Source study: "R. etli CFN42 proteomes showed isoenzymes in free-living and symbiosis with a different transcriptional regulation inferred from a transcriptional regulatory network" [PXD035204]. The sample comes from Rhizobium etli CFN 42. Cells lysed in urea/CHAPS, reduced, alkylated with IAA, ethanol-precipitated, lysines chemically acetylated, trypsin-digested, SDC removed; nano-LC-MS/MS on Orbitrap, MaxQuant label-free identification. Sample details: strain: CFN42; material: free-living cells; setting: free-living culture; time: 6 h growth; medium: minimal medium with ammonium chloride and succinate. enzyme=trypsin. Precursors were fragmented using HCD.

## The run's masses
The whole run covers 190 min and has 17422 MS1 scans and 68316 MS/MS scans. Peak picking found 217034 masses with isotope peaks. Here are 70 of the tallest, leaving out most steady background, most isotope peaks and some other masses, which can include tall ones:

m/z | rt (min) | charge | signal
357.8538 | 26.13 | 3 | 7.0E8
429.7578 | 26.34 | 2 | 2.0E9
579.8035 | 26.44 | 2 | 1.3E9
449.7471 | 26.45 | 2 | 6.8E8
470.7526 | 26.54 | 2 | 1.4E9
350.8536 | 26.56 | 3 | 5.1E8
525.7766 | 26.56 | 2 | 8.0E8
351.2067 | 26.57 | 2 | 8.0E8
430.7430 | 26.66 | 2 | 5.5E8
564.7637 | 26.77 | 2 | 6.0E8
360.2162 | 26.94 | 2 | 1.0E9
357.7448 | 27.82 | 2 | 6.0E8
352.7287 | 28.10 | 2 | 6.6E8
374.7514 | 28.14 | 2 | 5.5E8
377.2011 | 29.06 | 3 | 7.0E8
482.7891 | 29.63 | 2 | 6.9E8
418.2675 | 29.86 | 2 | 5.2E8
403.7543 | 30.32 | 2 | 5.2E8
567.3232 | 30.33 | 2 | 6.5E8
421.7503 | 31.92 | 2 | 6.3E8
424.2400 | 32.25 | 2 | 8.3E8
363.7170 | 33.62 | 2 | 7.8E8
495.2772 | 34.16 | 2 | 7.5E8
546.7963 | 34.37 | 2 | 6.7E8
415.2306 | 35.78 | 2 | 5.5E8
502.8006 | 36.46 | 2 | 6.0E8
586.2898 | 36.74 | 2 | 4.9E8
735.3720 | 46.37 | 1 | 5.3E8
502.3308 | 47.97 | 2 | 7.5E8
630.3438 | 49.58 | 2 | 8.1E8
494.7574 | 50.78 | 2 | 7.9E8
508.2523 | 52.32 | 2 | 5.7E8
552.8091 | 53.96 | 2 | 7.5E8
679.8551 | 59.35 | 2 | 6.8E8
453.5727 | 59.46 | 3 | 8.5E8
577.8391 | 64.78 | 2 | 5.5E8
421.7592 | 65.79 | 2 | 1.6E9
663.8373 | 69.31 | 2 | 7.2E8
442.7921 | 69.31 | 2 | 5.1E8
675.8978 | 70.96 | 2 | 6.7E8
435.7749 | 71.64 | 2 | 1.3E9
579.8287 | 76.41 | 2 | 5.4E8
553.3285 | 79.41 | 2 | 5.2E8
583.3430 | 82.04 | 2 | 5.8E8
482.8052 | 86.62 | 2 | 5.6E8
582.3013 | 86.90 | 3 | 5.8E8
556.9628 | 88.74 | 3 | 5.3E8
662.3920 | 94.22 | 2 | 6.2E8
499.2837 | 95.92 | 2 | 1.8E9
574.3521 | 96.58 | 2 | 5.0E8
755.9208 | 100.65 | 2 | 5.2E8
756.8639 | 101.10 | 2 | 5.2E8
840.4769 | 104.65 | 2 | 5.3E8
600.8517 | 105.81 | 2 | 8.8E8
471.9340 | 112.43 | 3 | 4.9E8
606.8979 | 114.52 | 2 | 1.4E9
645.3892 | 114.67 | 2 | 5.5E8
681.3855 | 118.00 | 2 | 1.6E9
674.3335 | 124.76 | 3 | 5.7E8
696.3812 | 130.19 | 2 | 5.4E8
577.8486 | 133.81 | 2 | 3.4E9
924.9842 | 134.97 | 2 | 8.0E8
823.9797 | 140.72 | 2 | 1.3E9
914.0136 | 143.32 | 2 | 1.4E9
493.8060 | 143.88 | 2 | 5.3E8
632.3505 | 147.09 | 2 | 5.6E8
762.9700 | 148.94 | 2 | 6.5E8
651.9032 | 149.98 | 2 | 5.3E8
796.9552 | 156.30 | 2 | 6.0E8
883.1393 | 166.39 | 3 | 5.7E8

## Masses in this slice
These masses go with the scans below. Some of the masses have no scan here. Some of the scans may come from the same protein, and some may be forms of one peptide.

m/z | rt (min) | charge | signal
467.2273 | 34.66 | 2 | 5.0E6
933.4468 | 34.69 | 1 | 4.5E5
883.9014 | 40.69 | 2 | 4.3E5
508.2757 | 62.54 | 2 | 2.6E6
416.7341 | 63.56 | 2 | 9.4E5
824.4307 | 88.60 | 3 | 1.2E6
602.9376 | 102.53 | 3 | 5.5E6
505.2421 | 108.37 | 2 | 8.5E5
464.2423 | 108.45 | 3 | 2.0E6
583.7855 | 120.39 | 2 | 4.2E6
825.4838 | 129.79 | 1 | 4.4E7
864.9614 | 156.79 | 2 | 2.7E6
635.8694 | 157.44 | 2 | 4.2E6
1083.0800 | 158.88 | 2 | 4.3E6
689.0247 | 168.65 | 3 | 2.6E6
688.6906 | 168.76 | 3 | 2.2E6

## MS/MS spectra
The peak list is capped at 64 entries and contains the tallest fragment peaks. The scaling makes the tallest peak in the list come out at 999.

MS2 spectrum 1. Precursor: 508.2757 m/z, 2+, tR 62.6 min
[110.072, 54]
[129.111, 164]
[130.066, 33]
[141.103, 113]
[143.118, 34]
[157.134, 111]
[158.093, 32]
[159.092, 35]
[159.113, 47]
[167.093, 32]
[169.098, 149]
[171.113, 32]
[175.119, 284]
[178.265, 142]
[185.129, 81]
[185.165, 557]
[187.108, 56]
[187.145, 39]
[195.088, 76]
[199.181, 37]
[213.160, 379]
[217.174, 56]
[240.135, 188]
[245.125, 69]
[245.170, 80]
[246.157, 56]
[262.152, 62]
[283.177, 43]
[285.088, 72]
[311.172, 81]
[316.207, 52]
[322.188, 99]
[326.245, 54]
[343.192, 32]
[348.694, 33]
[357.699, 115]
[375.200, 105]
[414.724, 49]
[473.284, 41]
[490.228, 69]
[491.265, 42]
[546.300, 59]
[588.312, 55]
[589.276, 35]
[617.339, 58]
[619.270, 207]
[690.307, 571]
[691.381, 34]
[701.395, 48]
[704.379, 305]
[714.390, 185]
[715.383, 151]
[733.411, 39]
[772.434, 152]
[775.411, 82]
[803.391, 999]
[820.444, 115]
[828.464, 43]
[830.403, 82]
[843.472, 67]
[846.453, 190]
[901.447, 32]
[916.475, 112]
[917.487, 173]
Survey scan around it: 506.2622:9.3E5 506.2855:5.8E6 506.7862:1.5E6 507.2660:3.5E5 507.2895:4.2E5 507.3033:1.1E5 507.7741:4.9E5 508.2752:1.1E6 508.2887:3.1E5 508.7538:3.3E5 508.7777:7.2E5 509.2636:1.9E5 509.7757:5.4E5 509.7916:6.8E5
Fragment assignments: 175.119 (y1), 375.200 (y3), 490.228 (y4), 619.270 (y5), 690.307 (y6), 803.391 (y7), 916.475 (y8), 213.160 (b2), 326.245 (b3), 158.093 (y1-NH3), 185.165 (a2), 157.134 (internal LA-CO), 185.129 (internal LA)
Ranked matches:
1. VLLAEDAER: confident

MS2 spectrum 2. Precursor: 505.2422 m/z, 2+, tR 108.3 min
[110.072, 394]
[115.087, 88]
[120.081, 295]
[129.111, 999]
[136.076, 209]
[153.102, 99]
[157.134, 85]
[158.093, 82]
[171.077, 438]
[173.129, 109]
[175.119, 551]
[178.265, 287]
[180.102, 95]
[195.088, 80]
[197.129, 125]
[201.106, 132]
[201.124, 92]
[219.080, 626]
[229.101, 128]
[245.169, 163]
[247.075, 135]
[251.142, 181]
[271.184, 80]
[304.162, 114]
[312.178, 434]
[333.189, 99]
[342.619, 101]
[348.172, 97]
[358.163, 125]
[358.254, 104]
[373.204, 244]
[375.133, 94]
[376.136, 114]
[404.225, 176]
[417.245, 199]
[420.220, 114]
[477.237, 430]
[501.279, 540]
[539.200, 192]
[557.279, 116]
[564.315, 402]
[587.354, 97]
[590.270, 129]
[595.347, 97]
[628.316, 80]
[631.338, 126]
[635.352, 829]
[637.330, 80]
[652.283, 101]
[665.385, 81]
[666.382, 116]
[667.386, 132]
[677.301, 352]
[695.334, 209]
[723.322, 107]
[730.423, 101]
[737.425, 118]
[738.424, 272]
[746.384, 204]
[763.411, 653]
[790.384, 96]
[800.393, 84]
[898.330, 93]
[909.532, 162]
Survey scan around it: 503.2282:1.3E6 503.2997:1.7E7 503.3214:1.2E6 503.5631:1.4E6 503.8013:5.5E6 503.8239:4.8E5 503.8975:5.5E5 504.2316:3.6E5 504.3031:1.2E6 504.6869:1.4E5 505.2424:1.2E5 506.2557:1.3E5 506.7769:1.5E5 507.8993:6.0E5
Fragment assignments: 175.119 (y1), 304.162 (y2), 417.245 (y3), 564.315 (y4), 635.352 (y5), 763.411 (y6), 247.075 (b2), 375.133 (b3), 158.093 (y1-NH3), 746.384 (y6-NH3), 373.204 (y6-H2O++), 219.080 (a2), 120.081 (imm(F))
Ranked matches:
1. DMQAFLER: confident

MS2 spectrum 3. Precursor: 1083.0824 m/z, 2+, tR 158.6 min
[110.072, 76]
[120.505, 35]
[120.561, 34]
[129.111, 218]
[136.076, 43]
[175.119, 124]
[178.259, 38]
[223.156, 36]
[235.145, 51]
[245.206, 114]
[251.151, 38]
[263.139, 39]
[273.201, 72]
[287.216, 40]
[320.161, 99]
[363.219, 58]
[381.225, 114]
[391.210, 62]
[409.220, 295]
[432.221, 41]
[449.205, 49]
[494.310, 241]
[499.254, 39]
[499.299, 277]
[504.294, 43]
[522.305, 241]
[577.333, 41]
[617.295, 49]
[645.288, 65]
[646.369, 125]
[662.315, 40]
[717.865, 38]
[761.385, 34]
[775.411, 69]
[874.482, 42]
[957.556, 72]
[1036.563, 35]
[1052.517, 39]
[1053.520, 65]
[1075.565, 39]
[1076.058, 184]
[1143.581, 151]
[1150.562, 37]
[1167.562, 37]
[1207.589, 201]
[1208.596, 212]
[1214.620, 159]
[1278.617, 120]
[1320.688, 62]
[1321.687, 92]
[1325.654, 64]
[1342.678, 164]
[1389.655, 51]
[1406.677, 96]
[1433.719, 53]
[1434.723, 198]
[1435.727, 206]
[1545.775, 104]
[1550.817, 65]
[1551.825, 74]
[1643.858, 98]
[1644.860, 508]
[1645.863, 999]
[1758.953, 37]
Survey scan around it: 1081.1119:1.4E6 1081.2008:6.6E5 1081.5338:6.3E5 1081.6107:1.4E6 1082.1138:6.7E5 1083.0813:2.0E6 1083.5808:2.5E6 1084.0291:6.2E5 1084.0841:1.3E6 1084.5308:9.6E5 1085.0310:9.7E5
Fragment assignments: 175.119 (y1), 1052.517 (y9), 1433.719 (y13), 1643.858 (y15), 409.220 (b4), 522.305 (b5), 391.210 (b4-H2O), 504.294 (b5-H2O), 381.225 (a4), 494.310 (a5), 110.072 (imm(H)), 136.076 (imm(Y))
Ranked matches:
1. LGTHIPLPGLNPEAYAQAFR: probable
Another precursor seems to contribute: VYGLDNVQAGEM[+15.9949]VEFPGGIR (2+, m/z 1084.03): 263.139 (b2), 320.161 (b3), 499.299 (y5), 646.369 (y6), 662.315 (b6), 761.385 (b7), 775.411 (y7), 874.482 (y8), 1150.562 (y10), 1278.617 (y12), 1406.677 (y13)

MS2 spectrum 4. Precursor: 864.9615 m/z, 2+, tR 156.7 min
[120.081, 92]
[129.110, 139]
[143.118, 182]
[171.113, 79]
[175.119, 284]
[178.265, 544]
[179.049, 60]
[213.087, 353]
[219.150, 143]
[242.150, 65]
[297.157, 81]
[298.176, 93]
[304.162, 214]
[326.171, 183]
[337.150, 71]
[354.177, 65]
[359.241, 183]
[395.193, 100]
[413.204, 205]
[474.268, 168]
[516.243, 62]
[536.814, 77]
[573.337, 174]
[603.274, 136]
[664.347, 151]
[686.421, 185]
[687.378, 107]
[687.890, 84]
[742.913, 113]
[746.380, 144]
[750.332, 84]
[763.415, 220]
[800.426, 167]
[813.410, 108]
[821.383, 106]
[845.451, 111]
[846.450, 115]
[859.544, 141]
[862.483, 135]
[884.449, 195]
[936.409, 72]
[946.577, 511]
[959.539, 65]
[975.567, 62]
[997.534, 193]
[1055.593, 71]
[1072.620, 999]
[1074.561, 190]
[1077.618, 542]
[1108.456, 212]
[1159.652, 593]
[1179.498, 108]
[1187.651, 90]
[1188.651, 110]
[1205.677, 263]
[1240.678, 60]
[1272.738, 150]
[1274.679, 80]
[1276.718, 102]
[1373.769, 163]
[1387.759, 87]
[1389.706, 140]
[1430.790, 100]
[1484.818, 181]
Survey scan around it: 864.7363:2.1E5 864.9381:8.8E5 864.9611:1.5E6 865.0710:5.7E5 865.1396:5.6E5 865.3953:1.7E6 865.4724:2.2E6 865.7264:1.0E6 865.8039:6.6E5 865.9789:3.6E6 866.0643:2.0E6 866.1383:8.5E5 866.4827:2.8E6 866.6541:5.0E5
Fragment assignments: 175.119 (y1), 746.380 (y7), 845.451 (y8), 242.150 (b3), 1240.678 (b13), 846.450 (y8 isotope)
Ranked matches:
1. LAGVDSIDIVGSLDQAR: likely
Another precursor seems to contribute: LREDLADALMTDAAGDDAFSPDER (3+, m/z 865.40): 304.162 (y2), 516.243 (y4), 603.274 (y5), 813.410 (b7), 821.383 (y7), 884.449 (b8), 936.409 (y8), 997.534 (b9), 1108.456 (y10), 1179.498 (y11)

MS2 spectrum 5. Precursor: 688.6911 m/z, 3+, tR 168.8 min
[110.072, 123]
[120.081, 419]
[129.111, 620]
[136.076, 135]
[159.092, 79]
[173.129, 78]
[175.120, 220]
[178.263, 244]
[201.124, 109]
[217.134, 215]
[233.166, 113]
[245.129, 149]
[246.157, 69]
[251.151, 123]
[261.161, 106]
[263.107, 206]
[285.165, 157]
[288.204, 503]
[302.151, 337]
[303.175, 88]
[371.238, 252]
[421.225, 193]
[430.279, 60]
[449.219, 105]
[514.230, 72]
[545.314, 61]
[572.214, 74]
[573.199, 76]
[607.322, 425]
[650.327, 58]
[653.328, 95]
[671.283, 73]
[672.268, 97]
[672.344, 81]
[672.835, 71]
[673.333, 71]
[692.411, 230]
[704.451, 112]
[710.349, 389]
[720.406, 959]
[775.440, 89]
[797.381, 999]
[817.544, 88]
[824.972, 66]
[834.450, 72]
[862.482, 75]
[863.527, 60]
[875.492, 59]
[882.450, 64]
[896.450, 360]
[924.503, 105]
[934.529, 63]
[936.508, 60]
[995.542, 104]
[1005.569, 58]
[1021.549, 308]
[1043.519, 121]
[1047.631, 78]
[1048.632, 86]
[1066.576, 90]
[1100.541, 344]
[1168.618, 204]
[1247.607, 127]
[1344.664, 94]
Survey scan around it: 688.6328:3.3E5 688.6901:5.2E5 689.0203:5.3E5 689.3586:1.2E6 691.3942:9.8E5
Fragment assignments: 175.120 (y1), 288.204 (y2), 653.328 (y5), 710.349 (y6), 797.381 (y7), 896.450 (y8), 1043.519 (y9), 1100.541 (y10), 1247.607 (y11), 1344.664 (y12), 672.835 (y12++), 251.151 (b2), 607.322 (b6), 720.406 (b7), 1021.549 (b10), 1168.618 (b11), 692.411 (a7), 217.134 (internal PF-CO), 245.129 (internal PF), 302.151 (internal PFG), 449.219 (internal PFGF), 110.072 (imm(H)), 120.081 (imm(F)), 136.076 (imm(Y)), 673.333 (y12++ isotope)
Ranked matches:
1. HLLDAGIPFGFVSGYSDIR: confident

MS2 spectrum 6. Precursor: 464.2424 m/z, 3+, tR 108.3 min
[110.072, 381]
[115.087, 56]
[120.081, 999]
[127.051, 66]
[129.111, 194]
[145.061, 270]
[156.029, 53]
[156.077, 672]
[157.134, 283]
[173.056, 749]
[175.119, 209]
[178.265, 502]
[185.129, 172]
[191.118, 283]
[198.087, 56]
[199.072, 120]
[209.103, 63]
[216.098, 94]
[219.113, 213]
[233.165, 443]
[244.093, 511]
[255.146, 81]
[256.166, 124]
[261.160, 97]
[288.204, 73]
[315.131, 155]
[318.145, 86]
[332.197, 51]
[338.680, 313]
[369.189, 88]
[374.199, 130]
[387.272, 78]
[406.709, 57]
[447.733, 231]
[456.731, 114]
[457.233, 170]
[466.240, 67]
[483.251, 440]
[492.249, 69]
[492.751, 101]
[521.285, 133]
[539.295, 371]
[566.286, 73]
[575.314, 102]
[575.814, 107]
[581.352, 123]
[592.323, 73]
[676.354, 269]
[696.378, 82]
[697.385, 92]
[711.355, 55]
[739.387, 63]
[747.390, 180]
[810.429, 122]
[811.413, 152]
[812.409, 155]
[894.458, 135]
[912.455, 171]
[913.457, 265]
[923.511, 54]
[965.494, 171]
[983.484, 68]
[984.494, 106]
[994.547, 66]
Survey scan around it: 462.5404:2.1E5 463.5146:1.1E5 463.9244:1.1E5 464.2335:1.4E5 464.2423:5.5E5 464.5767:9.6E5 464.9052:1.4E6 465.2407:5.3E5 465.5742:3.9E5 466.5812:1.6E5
Fragment assignments: 175.119 (y1), 288.204 (y2), 387.272 (y3), 581.352 (y5), 696.378 (y6), 811.413 (y7), 912.455 (y8), 456.731 (y8++), 983.484 (y9), 492.249 (y9++), 261.160 (b2), 233.165 (a2), 332.197 (internal LFA), 110.072 (imm(H)), 120.081 (imm(F))
Ranked matches:
1. FLFATDDGHVIR: confident

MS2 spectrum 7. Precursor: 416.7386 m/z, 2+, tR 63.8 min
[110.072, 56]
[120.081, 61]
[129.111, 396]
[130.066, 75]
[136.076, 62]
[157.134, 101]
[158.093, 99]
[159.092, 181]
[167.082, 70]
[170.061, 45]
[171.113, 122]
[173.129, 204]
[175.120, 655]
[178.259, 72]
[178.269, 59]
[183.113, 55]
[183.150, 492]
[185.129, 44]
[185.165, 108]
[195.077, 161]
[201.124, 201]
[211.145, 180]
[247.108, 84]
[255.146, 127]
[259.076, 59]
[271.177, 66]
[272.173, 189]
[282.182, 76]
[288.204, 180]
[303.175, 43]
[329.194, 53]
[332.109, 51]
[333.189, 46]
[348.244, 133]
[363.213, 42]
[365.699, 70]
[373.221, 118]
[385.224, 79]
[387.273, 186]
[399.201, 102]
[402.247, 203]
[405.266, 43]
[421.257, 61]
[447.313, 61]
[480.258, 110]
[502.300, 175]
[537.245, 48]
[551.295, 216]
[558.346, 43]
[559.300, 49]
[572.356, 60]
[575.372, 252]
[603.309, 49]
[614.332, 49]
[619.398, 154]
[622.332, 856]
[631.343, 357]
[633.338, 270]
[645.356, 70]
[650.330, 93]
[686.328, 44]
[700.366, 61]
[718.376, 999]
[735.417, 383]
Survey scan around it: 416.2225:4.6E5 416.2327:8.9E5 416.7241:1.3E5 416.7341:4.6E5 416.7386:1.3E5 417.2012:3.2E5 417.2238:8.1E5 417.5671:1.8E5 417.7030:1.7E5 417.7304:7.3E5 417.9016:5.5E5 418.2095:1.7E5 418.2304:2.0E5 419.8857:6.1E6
Fragment assignments: 175.120 (y1), 333.189 (y3), 480.258 (y4), 551.295 (y5), 622.332 (y6), 735.417 (y7), 211.145 (b2), 282.182 (b3), 158.093 (y1-NH3), 183.150 (a2), 157.134 (internal LA-CO), 185.129 (internal LA), 120.081 (imm(F))
Ranked matches:
1. PLAAFASR: probable

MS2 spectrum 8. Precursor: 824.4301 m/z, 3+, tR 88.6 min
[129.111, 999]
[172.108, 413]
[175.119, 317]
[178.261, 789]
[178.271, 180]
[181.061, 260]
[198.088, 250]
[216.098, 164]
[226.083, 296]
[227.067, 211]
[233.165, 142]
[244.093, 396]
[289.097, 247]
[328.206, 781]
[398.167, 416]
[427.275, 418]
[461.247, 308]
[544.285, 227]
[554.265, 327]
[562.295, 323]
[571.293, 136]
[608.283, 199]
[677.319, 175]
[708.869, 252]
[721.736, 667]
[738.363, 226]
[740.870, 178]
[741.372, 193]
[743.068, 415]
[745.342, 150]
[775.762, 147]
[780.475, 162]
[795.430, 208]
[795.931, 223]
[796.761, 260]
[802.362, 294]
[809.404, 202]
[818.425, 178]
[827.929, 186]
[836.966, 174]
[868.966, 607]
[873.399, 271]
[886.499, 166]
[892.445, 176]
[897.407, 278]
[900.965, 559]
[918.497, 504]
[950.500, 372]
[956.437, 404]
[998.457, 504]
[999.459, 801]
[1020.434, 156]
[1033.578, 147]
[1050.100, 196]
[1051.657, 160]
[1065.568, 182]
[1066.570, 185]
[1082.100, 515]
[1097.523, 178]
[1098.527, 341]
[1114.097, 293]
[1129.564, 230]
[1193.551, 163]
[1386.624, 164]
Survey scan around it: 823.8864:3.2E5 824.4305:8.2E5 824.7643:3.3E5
Fragment assignments: none
Ranked matches: no reliable match

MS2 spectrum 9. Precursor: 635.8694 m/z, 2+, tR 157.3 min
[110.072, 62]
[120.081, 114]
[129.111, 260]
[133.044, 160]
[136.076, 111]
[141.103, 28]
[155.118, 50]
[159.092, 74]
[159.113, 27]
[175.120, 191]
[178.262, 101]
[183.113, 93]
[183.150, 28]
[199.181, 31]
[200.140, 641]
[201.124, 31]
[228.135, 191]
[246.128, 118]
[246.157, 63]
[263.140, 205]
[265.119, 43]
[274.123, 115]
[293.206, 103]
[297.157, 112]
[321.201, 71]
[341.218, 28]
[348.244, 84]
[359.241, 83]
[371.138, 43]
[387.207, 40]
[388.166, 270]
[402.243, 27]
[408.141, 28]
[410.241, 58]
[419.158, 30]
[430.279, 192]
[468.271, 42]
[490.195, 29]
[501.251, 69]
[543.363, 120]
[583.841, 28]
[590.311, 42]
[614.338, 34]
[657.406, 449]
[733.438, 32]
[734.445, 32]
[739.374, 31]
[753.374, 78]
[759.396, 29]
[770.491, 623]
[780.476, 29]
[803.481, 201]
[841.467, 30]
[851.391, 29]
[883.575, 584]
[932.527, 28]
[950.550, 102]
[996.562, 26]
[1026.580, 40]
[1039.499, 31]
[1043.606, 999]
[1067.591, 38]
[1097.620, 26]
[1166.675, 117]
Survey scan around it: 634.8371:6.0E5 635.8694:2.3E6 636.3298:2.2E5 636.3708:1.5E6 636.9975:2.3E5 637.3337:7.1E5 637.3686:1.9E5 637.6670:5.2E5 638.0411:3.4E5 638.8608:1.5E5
Fragment assignments: 175.120 (y1), 246.157 (y2), 359.241 (y3), 430.279 (y4), 543.363 (y5), 657.406 (y6), 770.491 (y7), 883.575 (y8), 1043.606 (y9), 228.135 (b2), 388.166 (b3), 501.251 (b4), 614.338 (b5), 841.467 (b7), 1026.580 (y9-NH3), 371.138 (b3-NH3), 200.140 (a2), 246.128 (internal LC[+57.0215]-CO), 274.123 (internal LC[+57.0215]), 341.218 (internal LLN), 387.207 (internal LC[+57.0215]L), 133.044 (imm(C(cam)))
Ranked matches:
1. NLC[+57.0215]LLNIALAR: confident

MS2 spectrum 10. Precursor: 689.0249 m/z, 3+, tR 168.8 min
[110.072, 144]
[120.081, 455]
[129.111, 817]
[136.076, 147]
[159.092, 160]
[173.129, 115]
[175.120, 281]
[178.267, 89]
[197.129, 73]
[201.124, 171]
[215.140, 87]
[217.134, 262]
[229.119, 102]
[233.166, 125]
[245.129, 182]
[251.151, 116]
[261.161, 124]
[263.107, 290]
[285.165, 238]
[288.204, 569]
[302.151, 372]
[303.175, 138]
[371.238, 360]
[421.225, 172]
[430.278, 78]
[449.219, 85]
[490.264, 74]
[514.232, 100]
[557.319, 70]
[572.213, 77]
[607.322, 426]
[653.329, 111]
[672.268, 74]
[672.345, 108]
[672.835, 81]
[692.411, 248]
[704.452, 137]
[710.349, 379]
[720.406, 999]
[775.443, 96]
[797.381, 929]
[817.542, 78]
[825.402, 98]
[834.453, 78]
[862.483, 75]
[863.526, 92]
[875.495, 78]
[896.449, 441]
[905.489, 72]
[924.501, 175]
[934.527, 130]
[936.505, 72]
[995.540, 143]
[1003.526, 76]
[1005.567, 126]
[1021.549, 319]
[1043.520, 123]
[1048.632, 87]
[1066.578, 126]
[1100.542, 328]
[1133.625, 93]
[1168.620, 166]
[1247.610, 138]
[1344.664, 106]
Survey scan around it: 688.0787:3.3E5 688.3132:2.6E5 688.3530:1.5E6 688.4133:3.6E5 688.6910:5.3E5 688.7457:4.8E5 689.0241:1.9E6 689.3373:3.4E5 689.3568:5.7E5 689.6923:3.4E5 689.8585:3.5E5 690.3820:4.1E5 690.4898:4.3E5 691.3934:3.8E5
Fragment assignments: 175.120 (y1), 288.204 (y2), 490.264 (y4), 653.329 (y5), 710.349 (y6), 797.381 (y7), 896.449 (y8), 1043.520 (y9), 1100.542 (y10), 1247.610 (y11), 1344.664 (y12), 672.835 (y12++), 251.151 (b2), 607.322 (b6), 720.406 (b7), 1021.549 (b10), 1168.620 (b11), 692.411 (a7), 201.124 (internal LD-CO), 217.134 (internal PF-CO), 229.119 (internal LD), 245.129 (internal PF), 302.151 (internal PFG), 449.219 (internal PFGF), 110.072 (imm(H)), 120.081 (imm(F)), 136.076 (imm(Y))
Ranked matches:
1. HLLDAGIPFGFVSGYSDIR as its M+1 isotope: confident

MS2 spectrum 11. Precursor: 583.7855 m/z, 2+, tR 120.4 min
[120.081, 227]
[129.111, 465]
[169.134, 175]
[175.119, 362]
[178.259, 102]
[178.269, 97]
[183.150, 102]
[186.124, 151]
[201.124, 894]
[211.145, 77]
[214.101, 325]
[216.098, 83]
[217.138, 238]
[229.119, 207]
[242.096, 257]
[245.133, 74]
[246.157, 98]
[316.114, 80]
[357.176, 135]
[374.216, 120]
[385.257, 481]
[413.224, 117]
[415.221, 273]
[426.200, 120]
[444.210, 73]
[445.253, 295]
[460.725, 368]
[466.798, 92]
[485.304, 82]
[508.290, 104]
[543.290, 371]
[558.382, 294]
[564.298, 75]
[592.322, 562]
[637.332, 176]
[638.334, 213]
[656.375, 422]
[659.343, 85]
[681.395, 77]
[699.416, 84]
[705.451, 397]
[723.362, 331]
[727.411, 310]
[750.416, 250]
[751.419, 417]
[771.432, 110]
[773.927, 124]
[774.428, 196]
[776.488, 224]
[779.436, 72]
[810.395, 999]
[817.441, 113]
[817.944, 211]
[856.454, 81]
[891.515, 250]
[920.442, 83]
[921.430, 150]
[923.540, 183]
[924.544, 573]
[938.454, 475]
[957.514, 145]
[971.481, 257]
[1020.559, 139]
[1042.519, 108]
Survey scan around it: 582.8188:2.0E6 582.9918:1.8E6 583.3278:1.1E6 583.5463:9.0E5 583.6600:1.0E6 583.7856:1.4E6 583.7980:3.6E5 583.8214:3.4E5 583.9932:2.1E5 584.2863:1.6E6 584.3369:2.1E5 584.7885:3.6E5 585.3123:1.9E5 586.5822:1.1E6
Fragment assignments: 175.119 (y1), 246.157 (y2), 374.216 (y3), 445.253 (y4), 592.322 (y5), 723.362 (y6), 810.395 (y7), 938.454 (y8), 229.119 (b2), 357.176 (b3), 444.210 (b4), 920.442 (y8-H2O), 460.725 (y8-H2O++), 426.200 (b4-H2O), 201.124 (a2), 120.081 (imm(F))
Ranked matches:
1. DIQSMFAQAR: confident

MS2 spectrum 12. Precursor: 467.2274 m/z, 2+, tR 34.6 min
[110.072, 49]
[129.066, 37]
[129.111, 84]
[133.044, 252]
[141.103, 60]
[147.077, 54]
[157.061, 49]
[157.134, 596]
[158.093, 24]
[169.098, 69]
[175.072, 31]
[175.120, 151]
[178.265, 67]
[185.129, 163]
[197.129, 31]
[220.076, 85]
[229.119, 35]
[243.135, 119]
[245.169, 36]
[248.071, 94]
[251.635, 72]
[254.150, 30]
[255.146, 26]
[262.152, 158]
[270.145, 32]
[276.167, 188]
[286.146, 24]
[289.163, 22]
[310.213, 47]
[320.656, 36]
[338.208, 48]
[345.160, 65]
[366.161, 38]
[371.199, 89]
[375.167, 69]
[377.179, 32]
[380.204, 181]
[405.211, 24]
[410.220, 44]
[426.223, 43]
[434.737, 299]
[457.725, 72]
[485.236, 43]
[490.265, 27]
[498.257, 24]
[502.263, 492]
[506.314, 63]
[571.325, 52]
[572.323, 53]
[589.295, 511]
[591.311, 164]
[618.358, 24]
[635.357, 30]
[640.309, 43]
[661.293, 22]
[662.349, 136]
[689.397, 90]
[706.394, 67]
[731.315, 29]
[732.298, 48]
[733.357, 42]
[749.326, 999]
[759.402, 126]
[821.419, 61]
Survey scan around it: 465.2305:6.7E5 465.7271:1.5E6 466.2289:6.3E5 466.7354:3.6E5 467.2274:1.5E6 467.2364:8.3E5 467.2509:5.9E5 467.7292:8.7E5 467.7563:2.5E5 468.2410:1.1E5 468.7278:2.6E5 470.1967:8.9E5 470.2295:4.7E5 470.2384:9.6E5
Fragment assignments: 175.120 (y1), 276.167 (y2), 405.211 (y3), 502.263 (y4), 251.635 (y4++), 589.295 (y5), 749.326 (y6), 375.167 (y6++), 185.129 (b2), 345.160 (b3), 158.093 (y1-NH3), 485.236 (y4-NH3), 286.146 (y5-H2O++), 731.315 (y6-H2O), 732.298 (y6-NH3), 366.161 (y6-H2O++), 157.134 (a2), 220.076 (internal C[+57.0215]S-CO), 248.071 (internal C[+57.0215]S), 133.044 (imm(C(cam)))
Ranked matches:
1. ALC[+57.0215]SPETR: confident

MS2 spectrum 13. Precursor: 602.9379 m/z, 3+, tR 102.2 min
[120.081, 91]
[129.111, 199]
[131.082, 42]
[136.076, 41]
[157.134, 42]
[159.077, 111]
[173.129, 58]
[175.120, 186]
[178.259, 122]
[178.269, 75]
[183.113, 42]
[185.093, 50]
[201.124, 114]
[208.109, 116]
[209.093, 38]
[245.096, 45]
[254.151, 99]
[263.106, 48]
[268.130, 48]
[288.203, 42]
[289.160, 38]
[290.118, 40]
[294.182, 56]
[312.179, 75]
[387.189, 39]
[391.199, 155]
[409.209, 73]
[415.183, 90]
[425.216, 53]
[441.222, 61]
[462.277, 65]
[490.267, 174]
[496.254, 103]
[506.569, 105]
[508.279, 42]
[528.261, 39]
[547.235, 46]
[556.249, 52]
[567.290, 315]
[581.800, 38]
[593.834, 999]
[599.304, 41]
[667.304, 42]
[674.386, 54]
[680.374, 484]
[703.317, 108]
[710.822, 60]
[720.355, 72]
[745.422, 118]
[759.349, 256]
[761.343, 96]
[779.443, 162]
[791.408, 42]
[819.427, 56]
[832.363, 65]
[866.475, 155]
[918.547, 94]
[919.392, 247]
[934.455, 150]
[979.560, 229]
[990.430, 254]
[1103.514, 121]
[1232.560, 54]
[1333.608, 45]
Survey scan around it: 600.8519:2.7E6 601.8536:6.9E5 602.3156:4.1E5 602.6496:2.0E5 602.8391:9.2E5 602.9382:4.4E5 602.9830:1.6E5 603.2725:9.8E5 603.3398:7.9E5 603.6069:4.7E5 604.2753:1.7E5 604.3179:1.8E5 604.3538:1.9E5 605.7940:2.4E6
Fragment assignments: 175.120 (y1), 312.179 (y2), 441.222 (y3), 556.249 (y4), 703.317 (y5), 832.363 (y6), 919.392 (y7), 990.430 (y8), 1103.514 (y9), 1232.560 (y10), 1333.608 (y11), 667.304 (y11++), 710.822 (y12++), 759.349 (y13++), 506.569 (y13+++), 159.077 (b2), 290.118 (b3), 131.082 (a2), 415.183 (internal PSTE), 599.304 (internal PSTELA), 120.081 (imm(F))
Ranked matches:
1. TGMPSTELASEFDEHR: confident

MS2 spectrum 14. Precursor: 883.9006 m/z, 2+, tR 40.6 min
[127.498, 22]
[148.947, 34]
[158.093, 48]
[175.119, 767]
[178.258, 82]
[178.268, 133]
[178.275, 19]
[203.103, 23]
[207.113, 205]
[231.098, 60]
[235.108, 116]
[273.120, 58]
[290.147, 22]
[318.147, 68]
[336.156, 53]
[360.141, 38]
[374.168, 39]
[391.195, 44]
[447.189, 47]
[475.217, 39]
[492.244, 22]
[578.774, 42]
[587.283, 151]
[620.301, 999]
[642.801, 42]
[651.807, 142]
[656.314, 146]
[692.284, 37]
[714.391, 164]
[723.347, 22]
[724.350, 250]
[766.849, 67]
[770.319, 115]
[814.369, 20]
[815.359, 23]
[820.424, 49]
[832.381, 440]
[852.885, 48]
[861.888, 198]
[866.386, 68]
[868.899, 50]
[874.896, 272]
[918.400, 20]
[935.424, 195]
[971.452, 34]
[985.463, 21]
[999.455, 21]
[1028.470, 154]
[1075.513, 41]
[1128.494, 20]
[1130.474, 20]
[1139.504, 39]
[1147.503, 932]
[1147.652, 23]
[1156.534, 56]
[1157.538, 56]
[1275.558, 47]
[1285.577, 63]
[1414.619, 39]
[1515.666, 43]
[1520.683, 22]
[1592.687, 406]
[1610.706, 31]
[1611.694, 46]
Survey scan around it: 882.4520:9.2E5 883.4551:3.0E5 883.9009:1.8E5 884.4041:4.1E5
Fragment assignments: 175.119 (y1), 290.147 (y2), 391.195 (y3), 492.244 (y4), 620.301 (y6), 832.381 (y8), 587.283 (y11++), 651.807 (y12++), 766.849 (y14++), 235.108 (b2), 336.156 (b3), 935.424 (b8), 1147.503 (b10), 1275.558 (b12), 1592.687 (b15), 158.093 (y1-NH3), 273.120 (y2-NH3), 374.168 (y3-NH3), 475.217 (y4-NH3), 814.369 (y8-H2O), 815.359 (y8-NH3), 971.452 (y9-NH3), 1028.470 (y10-NH3), 1156.534 (y11-NH3), 578.774 (y11-NH3++), 1285.577 (y12-NH3), 642.801 (y12-H2O++), 1414.619 (y13-NH3), 1515.666 (y14-NH3), 318.147 (b3-H2O), 447.189 (b4-H2O), 918.400 (b8-NH3), 1130.474 (b10-NH3), 207.113 (a2), 874.896 (precursor-H2O++), 203.103 (internal TT), 231.098 (internal TE), 360.141 (internal TEE), 1157.538 (y11-NH3 isotope)
Ranked matches:
1. SFTEEQGRPDGATTDR: confident

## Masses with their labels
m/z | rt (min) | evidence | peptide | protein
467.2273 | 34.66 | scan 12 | ALC[+57.0215]SPETR | Probable glycosyltransferase protein (Q2KC56)
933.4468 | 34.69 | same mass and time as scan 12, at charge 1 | ALC[+57.0215]SPETR | Probable glycosyltransferase protein (Q2KC56)
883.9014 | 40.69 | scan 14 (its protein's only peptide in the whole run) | SFTEEQGRPDGATTDR | Probable calcium-binding protein, regucalcin (Q2JZ59) (rests on one peptide)
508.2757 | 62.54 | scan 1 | VLLAEDAER | Hypothetical conserved protein (Q2K147)
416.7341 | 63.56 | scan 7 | PLAAFASR | Probable glycosyltransferase protein (Q2KC56)
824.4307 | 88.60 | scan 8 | unlabelled | -
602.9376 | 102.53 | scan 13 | TGMPSTELASEFDEHR | Probable glycosyltransferase protein (Q2KC56)
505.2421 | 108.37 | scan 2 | DMQAFLER | Hypothetical conserved protein (Q2K147)
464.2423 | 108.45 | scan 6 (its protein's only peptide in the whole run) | FLFATDDGHVIR | Uncharacterized protein YndB with AHSA1/START domain (A0A7W7EGH6) (rests on one peptide)
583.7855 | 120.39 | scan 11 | DIQSMFAQAR | Probable glycosyltransferase protein (Q2KC56)
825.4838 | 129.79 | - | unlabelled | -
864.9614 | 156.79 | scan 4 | LAGVDSIDIVGSLDQAR (uncertain) | Two-component response regulator protein (Q2KAE0), if the peptide is right
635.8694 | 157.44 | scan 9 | NLC[+57.0215]LLNIALAR | Probable glycosyltransferase protein (Q2KC56)
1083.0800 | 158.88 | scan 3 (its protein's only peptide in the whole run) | LGTHIPLPGLNPEAYAQAFR | secY (rests on one peptide)
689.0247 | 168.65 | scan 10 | HLLDAGIPFGFVSGYSDIR as its M+1 isotope | Two-component response regulator protein (Q2KAE0)
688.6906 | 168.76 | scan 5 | HLLDAGIPFGFVSGYSDIR | Two-component response regulator protein (Q2KAE0)

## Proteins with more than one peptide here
- Scans 1 and 2: 2 peptides of Hypothetical conserved protein (RHE_PC00001, Q2K147). These scans cover residues 5-13 and 96-103 of its 107 residues.
- Scans 7, 9, 11, 12 and 13: 5 peptides of Probable glycosyltransferase protein (RHE_CH00766, Q2KC56). These scans cover residues 46-61, 87-104, 116-123 and 184-194 of its 443 residues.